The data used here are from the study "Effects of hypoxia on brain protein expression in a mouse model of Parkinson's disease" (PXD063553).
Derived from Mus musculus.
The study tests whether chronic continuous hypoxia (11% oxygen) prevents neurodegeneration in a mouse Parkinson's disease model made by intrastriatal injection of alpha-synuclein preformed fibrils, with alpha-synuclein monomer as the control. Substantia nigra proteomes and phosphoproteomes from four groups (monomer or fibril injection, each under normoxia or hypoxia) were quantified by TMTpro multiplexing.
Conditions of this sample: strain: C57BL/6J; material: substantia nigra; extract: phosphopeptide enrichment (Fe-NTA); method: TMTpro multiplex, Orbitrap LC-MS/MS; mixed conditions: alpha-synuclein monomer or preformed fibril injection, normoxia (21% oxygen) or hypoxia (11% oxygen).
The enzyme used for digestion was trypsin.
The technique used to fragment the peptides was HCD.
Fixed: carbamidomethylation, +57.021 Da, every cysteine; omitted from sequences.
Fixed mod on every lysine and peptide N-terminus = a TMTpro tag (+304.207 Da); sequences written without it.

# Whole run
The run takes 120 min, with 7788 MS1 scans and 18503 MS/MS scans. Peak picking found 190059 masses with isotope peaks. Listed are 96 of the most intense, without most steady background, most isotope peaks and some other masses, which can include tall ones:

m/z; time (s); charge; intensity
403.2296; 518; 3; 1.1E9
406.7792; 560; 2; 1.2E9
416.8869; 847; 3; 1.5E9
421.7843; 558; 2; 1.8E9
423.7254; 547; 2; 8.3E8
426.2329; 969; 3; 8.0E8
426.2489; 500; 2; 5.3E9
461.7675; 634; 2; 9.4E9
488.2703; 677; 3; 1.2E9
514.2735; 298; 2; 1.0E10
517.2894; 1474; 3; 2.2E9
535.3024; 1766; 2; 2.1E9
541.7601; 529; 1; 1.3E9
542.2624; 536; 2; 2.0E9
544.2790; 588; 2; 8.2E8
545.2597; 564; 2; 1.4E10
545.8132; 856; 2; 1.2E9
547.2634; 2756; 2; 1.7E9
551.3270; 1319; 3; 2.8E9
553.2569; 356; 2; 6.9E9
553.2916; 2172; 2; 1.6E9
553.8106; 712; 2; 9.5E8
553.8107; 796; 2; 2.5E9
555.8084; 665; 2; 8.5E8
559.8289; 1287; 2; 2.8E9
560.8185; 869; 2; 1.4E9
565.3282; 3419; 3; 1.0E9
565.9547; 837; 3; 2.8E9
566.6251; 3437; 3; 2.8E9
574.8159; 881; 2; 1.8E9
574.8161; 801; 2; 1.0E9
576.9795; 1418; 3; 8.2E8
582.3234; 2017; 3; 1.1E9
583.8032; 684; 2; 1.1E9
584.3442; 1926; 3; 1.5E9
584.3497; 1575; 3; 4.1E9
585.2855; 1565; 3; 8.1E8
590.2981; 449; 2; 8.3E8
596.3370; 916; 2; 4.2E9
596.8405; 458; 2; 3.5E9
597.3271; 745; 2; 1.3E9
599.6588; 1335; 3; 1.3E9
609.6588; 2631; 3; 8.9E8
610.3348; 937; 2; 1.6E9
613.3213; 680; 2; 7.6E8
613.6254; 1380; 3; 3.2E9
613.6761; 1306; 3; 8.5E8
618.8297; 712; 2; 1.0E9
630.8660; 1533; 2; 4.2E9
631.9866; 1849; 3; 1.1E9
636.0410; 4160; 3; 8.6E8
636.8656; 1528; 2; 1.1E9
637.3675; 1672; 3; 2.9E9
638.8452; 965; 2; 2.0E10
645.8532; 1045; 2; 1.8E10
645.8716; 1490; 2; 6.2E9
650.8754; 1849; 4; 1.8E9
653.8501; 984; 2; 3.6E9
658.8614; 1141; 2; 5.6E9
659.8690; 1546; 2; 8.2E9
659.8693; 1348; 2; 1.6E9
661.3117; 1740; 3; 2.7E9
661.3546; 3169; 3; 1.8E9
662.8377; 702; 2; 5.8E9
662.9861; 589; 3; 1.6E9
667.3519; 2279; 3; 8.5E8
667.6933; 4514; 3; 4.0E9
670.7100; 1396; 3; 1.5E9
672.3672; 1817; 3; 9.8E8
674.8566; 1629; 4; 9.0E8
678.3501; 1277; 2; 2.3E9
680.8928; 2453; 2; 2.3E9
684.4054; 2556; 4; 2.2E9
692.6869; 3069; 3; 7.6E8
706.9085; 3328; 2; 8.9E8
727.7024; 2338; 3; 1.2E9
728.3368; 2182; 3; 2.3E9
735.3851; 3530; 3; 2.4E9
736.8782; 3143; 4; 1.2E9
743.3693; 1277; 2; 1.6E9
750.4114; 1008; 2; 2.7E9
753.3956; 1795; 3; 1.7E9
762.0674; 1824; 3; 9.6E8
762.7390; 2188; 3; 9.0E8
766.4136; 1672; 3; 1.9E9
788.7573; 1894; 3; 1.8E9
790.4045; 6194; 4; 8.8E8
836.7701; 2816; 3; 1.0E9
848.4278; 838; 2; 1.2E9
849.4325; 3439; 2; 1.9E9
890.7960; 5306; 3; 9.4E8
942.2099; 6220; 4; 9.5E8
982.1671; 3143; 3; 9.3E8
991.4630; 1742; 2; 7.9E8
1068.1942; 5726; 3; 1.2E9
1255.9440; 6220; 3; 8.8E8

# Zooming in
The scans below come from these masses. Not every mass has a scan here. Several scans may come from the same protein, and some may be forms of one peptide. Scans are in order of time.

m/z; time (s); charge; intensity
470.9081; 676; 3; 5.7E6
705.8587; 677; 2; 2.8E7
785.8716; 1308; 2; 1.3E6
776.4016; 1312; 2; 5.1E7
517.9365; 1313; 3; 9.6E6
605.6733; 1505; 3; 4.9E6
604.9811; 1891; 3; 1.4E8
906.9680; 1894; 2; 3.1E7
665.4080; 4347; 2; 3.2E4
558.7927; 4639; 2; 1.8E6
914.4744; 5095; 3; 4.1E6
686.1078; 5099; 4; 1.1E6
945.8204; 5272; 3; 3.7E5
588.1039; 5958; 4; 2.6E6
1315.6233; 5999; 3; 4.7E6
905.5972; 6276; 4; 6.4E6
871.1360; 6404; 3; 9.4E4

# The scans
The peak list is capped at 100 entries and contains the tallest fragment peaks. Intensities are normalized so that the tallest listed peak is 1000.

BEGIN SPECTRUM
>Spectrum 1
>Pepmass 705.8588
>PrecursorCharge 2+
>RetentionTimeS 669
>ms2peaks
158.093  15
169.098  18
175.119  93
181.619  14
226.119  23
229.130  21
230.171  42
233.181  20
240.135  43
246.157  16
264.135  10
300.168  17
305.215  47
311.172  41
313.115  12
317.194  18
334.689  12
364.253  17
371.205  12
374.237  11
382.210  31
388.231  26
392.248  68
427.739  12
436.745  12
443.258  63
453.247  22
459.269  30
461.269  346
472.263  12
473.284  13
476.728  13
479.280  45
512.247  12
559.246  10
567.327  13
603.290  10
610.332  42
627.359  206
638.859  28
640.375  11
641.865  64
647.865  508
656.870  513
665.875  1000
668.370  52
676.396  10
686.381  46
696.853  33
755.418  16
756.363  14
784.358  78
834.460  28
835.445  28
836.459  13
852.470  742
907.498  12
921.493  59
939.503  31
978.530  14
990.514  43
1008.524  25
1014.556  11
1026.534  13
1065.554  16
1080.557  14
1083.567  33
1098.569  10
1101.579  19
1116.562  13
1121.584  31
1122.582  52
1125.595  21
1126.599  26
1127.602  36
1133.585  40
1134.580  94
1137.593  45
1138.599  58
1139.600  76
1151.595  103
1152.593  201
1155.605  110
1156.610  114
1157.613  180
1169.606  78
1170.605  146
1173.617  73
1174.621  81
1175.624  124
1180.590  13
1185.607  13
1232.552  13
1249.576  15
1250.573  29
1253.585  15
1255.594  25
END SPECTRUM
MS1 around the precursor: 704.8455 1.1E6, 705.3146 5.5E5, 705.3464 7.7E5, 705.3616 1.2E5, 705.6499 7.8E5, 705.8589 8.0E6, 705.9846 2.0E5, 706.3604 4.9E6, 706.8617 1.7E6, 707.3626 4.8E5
Sequences that fit:
1. SS(ph)PQPAAAAAR [95%]
2. S(ph)SPQPAAAAAR [5%]
Source protein: RIKEN cDNA B630019K06 gene (B630019K06Rik, Q7TNS5)
Matched peaks (best match):
158.093,y1-17
175.119,y1
229.130,y2-17
240.135,int PAA
246.157,y2
300.168,y3-17
305.215,intact tag
311.172,int PAAA
317.194,y3
364.253,a1
371.205,y4-17
382.210,int PAAAA
388.231,y4
392.248,b1
453.247,int PAAAAA
459.269,y5
461.269,b2-98
559.246,b2
610.332,y7-17
627.359,y7
656.870,prec-98^2+
686.381,b4-98
696.853,prec-18^2+
755.418,y8
756.363,a4
784.358,b4
835.445,y9-17
852.470,y9
921.493,y10-98

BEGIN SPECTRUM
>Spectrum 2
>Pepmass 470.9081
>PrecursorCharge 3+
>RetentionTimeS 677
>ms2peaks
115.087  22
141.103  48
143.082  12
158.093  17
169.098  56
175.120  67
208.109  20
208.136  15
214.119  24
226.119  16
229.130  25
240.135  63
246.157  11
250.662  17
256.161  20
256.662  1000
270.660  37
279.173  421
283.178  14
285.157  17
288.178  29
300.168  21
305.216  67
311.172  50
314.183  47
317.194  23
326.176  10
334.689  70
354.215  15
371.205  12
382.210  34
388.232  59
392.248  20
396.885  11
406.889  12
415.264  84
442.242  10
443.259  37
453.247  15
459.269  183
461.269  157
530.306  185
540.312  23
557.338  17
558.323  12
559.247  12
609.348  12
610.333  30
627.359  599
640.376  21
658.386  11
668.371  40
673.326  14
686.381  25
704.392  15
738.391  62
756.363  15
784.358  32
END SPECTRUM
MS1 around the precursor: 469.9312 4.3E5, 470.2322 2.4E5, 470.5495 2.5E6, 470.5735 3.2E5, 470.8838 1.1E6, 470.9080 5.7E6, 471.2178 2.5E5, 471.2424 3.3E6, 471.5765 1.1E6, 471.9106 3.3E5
Same neutral mass as scan 1, at another charge and at about the same time. Recurring here: scan 1's b2, b4, y1, y2, y3, y4, y5 and y7.
Sequences that fit:
1. SS(ph)PQPAAAAAR [98%]
Source protein: RIKEN cDNA B630019K06 gene (B630019K06Rik, Q7TNS5)
Matched peaks:
115.087,int AA-28
141.103,int PA-28
143.082,int AA
158.093,y1-17
169.098,int PA
175.120,y1
214.119,int AAA
226.119,int PQ
229.130,y2-17
240.135,int PAA
246.157,y2
285.157,int AAAA
300.168,y3-17
305.216,intact tag
311.172,int PAAA
314.183,y7^2+
317.194,y3
371.205,y4-17
382.210,int PAAAA
388.232,y4
392.248,b1
442.242,y5-17
453.247,int PAAAAA
459.269,y5
461.269,b2-98
530.306,y6
558.323,b3-98
559.247,b2
610.333,y7-17
627.359,y7
686.381,b4-98
738.391,y8-17
756.363,a4
784.358,b4

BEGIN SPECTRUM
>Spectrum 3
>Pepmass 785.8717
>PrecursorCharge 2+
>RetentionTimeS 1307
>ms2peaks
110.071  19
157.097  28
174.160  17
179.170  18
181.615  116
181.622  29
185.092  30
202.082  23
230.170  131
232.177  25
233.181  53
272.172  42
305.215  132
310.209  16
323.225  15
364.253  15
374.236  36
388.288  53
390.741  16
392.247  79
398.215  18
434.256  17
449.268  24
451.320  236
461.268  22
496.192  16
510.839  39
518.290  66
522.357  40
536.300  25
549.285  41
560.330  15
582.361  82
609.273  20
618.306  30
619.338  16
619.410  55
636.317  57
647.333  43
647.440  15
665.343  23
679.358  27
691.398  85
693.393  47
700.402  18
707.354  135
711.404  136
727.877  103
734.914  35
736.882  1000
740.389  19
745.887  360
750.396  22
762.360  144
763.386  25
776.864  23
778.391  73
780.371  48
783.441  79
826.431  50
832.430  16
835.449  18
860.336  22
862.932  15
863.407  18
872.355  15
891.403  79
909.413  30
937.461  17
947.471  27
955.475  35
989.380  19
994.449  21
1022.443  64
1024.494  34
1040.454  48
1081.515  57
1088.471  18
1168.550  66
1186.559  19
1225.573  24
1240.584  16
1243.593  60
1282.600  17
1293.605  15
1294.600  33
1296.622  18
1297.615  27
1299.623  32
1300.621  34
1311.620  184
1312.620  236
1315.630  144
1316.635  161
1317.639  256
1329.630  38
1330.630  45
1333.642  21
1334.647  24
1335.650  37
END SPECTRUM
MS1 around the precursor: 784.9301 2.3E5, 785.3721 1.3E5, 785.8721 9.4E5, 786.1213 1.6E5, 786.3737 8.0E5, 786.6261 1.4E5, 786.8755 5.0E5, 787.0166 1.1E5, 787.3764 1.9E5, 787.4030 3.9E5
Sequences that fit:
1. SGS(ph)EDEMK [99%]
Source protein: Calmegin (Clgn, P52194)
Matched peaks:
305.215,intact tag
364.253,a1
392.247,b1
449.268,b2
451.320,y1
518.290,b3-98
582.361,y2
647.333,b4-98
693.393,y3-18
711.404,y3
736.882,prec-98^2+
762.360,b5-98
776.864,prec-18^2+
826.431,y4
860.336,b5
891.403,b6-98
937.461,y5-18
955.475,y5
989.380,b6
1022.443,b7-98
1024.494,y6-98
1081.515,y7-98

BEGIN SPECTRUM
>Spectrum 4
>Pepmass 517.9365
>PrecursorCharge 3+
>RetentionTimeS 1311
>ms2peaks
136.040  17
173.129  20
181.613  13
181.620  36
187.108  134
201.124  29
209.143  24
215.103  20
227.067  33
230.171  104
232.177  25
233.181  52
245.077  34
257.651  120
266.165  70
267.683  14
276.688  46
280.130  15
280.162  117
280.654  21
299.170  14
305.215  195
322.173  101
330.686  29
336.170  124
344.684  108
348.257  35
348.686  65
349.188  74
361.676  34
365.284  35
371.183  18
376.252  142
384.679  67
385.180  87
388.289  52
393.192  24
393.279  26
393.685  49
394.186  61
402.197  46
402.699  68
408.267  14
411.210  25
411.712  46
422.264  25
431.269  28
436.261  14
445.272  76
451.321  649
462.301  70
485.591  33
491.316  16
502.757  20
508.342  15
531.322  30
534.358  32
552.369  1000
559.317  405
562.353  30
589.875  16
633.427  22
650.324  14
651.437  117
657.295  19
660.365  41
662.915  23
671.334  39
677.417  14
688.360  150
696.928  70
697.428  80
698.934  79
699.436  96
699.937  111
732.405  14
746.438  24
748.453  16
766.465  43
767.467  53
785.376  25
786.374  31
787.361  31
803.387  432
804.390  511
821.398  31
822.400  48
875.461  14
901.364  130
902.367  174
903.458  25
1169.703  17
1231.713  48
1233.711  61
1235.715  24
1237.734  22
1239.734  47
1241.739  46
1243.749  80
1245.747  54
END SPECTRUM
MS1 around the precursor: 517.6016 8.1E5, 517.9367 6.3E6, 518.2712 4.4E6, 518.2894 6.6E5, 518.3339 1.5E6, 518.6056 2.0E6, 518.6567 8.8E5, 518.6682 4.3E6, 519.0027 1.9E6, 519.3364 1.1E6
Sequences that fit:
1. AS(ph)NEDVTK [99%]
Source protein: PC4 and SFRS1-interacting protein (Psip1, Q99JF8)
Matched peaks:
173.129,int VT-28
187.108,int DV-28
201.124,int VT
215.103,int DV
227.067,int ED-18
245.077,int ED
267.683,y2-18^2+
276.688,y2^2+
305.215,intact tag
348.257,a1
376.252,b1
445.272,b2-98
451.321,y1
534.358,y2-18
552.369,y2
559.317,b3-98
633.427,y3-18
651.437,y3
657.295,b3
688.360,b4-98
748.453,y4-18
766.465,y4
803.387,b5-98
901.364,b5

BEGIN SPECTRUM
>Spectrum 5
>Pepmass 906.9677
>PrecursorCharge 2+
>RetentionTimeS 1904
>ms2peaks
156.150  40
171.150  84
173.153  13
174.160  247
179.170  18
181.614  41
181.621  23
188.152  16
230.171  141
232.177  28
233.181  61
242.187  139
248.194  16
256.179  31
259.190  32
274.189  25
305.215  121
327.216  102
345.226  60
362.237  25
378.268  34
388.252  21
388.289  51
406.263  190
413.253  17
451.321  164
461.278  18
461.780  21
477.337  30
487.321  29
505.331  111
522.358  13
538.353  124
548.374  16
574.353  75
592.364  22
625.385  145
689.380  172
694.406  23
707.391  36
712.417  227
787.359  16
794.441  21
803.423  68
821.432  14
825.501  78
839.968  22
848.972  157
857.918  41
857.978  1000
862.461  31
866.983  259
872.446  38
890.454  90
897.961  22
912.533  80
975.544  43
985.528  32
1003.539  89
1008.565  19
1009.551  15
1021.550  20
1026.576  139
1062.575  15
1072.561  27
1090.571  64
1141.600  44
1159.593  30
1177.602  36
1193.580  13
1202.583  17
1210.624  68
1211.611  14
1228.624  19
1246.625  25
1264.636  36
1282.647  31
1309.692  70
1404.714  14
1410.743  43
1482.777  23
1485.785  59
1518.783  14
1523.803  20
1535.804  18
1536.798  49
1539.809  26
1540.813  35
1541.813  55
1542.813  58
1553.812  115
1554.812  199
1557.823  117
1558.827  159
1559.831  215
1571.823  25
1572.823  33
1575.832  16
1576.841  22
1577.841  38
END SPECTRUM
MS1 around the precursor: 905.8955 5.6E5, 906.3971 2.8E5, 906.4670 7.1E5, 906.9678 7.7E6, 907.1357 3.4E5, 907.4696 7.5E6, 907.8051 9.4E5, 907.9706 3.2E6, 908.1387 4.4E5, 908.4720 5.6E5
Sequences that fit:
1. TVS(ph)DNSLSSSK [99%]
Source protein: Formin-binding protein 1 (Fnbp1, Q80TY0)
Matched peaks:
305.215,intact tag
378.268,a1
406.263,b1
413.253,y5^2+
451.321,y1
477.337,a2
487.321,b2-18
505.331,b2
538.353,y2
574.353,b3-98
625.385,y3
689.380,b4-98
694.406,y4-18
712.417,y4
787.359,b4
803.423,b5-98
825.501,y5
857.978,prec-98^2+
890.454,b6-98
897.961,prec-18^2+
912.533,y6
1003.539,b7-98
1008.565,y7-18
1009.551,y7-17
1026.576,y7
1090.571,b8-98
1141.600,y8
1177.602,b9-98
1210.624,y9-98
1264.636,b10-98
1309.692,y10-98

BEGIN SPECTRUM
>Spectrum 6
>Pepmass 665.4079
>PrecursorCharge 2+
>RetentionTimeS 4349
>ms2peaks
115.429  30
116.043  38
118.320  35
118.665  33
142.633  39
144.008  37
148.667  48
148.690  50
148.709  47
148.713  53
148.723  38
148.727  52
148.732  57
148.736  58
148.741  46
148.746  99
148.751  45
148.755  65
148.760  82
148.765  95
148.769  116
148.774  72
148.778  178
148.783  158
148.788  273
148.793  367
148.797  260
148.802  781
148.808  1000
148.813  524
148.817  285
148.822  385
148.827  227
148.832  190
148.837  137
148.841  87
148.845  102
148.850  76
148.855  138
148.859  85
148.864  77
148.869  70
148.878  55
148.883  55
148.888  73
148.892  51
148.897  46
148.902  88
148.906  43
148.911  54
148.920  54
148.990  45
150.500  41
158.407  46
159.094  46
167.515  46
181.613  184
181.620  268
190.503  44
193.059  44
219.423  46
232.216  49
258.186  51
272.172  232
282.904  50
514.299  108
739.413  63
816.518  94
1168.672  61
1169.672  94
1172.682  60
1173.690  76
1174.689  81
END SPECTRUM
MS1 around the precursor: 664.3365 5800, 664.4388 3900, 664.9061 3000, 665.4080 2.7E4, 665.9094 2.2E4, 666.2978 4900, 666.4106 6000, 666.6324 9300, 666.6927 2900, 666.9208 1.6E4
Sequences that fit: unassigned

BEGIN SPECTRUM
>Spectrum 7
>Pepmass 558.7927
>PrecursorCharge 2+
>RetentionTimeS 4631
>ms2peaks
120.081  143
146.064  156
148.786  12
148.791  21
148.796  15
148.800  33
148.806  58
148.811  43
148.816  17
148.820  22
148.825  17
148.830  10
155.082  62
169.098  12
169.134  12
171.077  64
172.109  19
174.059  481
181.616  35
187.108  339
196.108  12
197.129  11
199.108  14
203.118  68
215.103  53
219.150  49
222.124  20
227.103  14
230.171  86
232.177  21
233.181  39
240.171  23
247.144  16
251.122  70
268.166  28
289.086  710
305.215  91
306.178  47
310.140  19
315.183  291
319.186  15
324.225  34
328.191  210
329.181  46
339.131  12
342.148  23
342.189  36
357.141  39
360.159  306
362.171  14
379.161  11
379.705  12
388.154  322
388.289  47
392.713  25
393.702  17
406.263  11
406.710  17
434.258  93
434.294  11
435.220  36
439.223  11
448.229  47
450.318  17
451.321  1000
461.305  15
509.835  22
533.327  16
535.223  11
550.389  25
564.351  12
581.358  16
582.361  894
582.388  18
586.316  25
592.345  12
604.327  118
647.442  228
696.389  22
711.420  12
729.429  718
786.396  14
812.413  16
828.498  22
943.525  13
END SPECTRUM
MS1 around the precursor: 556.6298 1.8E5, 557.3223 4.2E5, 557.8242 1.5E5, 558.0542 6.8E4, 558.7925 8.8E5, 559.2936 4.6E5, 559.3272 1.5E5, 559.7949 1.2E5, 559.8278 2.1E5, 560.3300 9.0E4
Sequences that fit: unidentified

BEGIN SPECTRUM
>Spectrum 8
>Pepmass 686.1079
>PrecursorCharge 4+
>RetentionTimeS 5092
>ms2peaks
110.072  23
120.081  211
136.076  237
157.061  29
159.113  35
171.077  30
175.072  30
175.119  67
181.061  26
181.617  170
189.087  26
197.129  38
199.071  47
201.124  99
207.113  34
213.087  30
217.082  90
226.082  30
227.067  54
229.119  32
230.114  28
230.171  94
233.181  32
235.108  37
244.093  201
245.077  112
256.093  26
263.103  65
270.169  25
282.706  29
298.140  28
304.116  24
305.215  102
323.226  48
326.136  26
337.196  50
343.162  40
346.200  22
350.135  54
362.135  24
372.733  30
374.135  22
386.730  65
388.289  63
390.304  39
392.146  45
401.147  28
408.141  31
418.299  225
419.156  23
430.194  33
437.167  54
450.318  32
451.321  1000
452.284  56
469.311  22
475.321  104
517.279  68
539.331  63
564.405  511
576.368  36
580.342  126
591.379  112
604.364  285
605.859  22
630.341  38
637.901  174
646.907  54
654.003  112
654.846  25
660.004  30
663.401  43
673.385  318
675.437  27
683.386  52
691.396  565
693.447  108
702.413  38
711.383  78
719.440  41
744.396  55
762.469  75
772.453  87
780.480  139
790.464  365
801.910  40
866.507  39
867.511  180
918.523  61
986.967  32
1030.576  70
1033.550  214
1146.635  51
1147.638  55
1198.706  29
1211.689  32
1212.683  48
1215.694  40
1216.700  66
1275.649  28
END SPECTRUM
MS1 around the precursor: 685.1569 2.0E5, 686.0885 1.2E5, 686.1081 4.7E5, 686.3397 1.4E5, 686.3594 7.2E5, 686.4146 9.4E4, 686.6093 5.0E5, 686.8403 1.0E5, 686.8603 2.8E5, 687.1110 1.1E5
Sequences that fit:
1. LGESVQDLSSFDEYSSELK [99%]
Source protein: V-type proton ATPase subunit H (Atp6v1h, Q8BVE3)
Matched peaks:
120.081,immonium F
136.076,immonium Y
157.061,int SS-18
175.072,int SS
189.087,int ES-28
199.071,int ES-18
201.124,int LS
207.113,int SF-28
217.082,int ES
227.067,int DE-18
229.119,int DL
235.108,int SF
244.093,int QD
245.077,int DE
263.103,int FD
282.706,y2^2+
304.116,int SSE
305.215,intact tag
343.162,int VQD
350.135,int SFD
374.135,int FDE-18
390.304,a1
392.146,int FDE
408.141,int DEY
418.299,b1
430.194,int SVQD
437.167,int SSFD
451.321,y1
475.321,b2
564.405,y2
576.368,a3
604.364,b3
663.401,a4
673.385,b4-18
675.437,y3-18
691.396,b4
693.447,y3
762.469,y4-18
772.453,b5-18
780.480,y4
790.464,b5
867.511,y5
918.523,b6
1030.576,y6
1033.550,b7
1146.635,b8
1147.638,b8 iso1

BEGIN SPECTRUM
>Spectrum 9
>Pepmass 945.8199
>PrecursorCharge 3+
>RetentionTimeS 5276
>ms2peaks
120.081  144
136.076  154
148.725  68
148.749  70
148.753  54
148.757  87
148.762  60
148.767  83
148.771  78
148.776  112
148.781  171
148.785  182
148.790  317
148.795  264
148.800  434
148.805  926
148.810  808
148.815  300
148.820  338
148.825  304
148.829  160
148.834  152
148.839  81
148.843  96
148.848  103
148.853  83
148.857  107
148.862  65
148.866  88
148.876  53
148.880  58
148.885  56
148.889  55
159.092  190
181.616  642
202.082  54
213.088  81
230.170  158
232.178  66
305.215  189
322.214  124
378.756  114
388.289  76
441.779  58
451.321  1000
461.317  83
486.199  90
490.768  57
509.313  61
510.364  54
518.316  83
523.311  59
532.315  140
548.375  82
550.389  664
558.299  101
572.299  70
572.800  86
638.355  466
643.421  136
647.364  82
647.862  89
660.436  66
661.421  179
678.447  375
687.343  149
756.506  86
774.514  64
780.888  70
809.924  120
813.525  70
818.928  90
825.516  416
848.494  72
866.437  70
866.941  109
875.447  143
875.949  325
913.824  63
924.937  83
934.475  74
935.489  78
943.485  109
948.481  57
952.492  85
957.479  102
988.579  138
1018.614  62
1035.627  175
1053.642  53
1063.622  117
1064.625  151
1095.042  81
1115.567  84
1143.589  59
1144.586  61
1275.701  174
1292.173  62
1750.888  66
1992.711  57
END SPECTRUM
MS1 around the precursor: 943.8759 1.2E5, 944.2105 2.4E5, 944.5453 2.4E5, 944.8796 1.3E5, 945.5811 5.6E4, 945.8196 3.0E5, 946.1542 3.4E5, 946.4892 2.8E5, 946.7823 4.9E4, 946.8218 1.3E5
Sequences that fit:
1. RLS(ph)LGSYPDWSSNYFQVK [99%]
Source protein: FAD synthase (Flad1, Q8R123)
Matched peaks:
120.081,immonium F
136.076,immonium Y
159.092,immonium W
305.215,intact tag
322.214,b3-98^2+
378.756,b4-98^2+
451.321,y1
461.317,b1
486.199,int PDWS
490.768,b6-18^2+
532.315,b7-98^2+
550.389,y2
572.299,b7-18^2+
572.800,b7-18^2+ iso1
638.355,b9-98^2+
643.421,b3-98
660.436,y3-18
661.421,y3-17
678.447,y3
687.343,b9^2+
756.506,b4-98
780.888,y10-17^2+
813.525,b5-98
825.516,y4
875.447,b13-98^2+
988.579,y5
1063.622,b7-98
1064.625,b7-98 iso1
1143.589,b7-18
1144.586,b7-18 iso1
1275.701,b9-98

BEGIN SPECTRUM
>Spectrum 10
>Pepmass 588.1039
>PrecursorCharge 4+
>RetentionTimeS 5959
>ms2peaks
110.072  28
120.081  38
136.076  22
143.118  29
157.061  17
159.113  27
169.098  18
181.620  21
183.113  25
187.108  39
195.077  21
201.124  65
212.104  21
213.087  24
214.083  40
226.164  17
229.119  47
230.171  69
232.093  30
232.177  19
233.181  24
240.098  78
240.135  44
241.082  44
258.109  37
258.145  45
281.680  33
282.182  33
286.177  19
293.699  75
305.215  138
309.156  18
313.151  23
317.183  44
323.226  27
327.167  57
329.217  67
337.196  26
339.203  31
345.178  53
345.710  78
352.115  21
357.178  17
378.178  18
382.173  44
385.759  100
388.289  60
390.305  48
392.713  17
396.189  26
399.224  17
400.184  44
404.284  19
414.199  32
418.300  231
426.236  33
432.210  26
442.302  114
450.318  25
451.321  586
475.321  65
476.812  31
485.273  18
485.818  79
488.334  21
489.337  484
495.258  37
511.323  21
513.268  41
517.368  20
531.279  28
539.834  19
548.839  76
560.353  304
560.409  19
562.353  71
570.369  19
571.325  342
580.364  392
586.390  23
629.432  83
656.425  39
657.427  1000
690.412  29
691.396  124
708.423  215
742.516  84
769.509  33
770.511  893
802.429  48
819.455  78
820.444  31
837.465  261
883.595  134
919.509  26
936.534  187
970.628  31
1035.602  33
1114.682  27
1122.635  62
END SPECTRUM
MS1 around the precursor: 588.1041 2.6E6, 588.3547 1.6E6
Sequences that fit:
1. IAPALISSGISVVEQEK [99%]
Source protein: Gamma-enolase (Eno2, P17183)
Matched peaks:
159.113,int SV-28
169.098,int AP
183.113,int IS-18
187.108,int SV
201.124,int IS
214.083,int SSG-18
226.164,y1^2+
229.119,int VE
232.093,int SSG
240.098,int EQ-18
240.135,int APA
258.109,int EQ
258.145,int SGI
281.680,y2-18^2+
282.182,int PAL
286.177,int SVV
305.215,intact tag
345.178,int ISSG
345.710,y3-18^2+
357.178,int VEQ
390.305,a1
418.300,b1
451.321,y1
489.337,b2
562.353,y2-18
580.364,y2
586.390,b3
629.432,a4
657.427,b4
690.412,y3-18
691.396,y3-17
708.423,y3
742.516,a5
770.511,b5
819.455,y4-18
820.444,y4-17
837.465,y4
883.595,b6
919.509,y5-17
936.534,y5
970.628,b7
1035.602,y6
1114.682,b9
1122.635,y7

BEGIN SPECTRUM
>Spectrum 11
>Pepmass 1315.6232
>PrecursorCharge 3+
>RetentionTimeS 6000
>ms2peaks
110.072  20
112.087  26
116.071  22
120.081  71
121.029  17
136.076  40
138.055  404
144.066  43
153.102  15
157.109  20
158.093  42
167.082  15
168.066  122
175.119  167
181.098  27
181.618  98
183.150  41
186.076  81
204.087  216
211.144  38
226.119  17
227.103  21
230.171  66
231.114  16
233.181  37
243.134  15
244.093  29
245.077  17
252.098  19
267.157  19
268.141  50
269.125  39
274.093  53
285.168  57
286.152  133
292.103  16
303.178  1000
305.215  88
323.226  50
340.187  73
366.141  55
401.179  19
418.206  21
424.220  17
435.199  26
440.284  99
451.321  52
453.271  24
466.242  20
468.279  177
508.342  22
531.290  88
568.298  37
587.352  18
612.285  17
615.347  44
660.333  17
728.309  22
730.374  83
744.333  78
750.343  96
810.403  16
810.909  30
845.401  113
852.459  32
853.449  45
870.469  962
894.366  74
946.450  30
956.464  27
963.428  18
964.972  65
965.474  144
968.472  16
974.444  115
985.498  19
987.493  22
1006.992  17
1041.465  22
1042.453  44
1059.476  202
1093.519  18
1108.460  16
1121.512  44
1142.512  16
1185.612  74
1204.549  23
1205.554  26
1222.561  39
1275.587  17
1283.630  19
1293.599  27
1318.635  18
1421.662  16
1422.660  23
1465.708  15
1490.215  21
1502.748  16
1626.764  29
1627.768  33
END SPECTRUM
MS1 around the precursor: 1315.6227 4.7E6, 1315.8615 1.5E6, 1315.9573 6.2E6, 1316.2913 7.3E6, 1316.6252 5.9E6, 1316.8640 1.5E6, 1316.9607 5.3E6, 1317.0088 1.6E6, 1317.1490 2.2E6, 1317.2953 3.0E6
Sequences that fit:
1. YFDDEFTAQS(ph)ITITPPDRYDSLDPLELDQR [50%]
2. YFDDEFTAQSITIT(ph)PPDRYDSLDPLELDQR [40%]
3. YFDDEFTAQSIT(ph)ITPPDRYDSLDPLELDQR [10%]
Source protein: RAC-beta serine/threonine-protein kinase (Akt2, Q60823)
Matched peaks (best match):
112.087,immonium R-17
120.081,immonium F
136.076,immonium Y
157.109,y1-18
158.093,y1-17
175.119,y1
183.150,int PL-28
211.144,int PL
243.134,int LE
244.093,int DQ
245.077,int DE
285.168,y2-18
286.152,y2-17
303.178,y2
305.215,intact tag
340.187,int PLE
401.179,y3-17
418.206,y3
435.199,int DRY
440.284,a1
453.271,int PLEL
466.242,int PPDR
468.279,b1
531.290,y4
568.298,int PLELD
587.352,a2
615.347,b2
660.333,y5
730.374,b3
744.333,int PPDRYD
810.403,y13^2+
810.909,y13^2+ iso1
845.401,b4
852.459,y7-18
853.449,y7-17
870.469,y7
946.450,a5
956.464,y16-17^2+
964.972,y16^2+
965.474,y16^2+ iso1
968.472,y8-17
974.444,b5
985.498,y8
1006.992,y17-17^2+
1093.519,a6
1121.512,b6
1185.612,y10
1204.549,b7-18
1205.554,b7-18 iso1
1222.561,b7
1275.587,b8-18
1293.599,b8
1421.662,b9
1422.660,b9 iso1

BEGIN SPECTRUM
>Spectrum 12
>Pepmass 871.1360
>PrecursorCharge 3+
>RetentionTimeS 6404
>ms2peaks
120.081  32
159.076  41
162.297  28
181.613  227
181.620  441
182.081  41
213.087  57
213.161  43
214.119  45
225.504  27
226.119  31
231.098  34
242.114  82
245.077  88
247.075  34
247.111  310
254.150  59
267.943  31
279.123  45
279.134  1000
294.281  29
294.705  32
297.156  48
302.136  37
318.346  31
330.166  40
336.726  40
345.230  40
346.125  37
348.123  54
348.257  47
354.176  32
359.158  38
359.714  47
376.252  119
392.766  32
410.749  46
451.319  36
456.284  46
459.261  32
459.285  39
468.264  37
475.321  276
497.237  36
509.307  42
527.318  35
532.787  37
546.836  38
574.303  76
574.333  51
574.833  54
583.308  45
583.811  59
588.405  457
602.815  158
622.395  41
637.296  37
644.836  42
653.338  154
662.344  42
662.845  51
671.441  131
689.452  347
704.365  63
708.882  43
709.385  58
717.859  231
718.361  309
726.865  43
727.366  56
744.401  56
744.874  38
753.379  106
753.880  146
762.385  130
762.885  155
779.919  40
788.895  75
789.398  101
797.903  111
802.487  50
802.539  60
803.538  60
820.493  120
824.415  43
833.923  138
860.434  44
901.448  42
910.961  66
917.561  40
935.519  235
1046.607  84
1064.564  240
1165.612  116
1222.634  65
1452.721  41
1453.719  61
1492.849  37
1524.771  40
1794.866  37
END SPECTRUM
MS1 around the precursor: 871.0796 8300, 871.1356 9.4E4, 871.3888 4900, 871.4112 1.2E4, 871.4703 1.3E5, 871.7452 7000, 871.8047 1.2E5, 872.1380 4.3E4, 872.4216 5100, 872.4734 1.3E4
Sequences that fit: no peptide assigned

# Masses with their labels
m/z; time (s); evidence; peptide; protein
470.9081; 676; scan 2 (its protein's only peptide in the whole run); SS(ph)PQPAAAAAR; RIKEN cDNA B630019K06 gene (Q7TNS5) (rests on one peptide)
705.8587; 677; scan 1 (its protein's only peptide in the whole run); SS(ph)PQPAAAAAR (site uncertain); RIKEN cDNA B630019K06 gene (Q7TNS5) (rests on one peptide)
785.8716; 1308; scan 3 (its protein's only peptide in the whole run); SGS(ph)EDEMK; Clgn (rests on one peptide)
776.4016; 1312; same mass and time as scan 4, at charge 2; AS(ph)NEDVTK; Psip1
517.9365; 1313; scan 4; AS(ph)NEDVTK; Psip1
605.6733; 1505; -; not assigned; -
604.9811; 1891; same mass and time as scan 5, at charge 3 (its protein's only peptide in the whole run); TVS(ph)DNSLSSSK; Fnbp1 (rests on one peptide)
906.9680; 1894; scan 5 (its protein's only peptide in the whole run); TVS(ph)DNSLSSSK; Fnbp1 (rests on one peptide)
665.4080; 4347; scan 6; not assigned; -
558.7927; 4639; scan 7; not assigned; -
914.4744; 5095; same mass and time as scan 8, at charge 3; LGESVQDLSSFDEYSSELK; Atp6v1h
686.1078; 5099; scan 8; LGESVQDLSSFDEYSSELK; Atp6v1h
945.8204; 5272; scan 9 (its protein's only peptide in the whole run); RLS(ph)LGSYPDWSSNYFQVK; Flad1 (rests on one peptide)
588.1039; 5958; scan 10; IAPALISSGISVVEQEK; Eno2
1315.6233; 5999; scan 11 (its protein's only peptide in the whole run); YFDDEFTAQS(ph)ITITPPDRYDSLDPLELDQR (site uncertain); Akt2 (rests on one peptide)
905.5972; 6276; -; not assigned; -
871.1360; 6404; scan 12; not assigned; -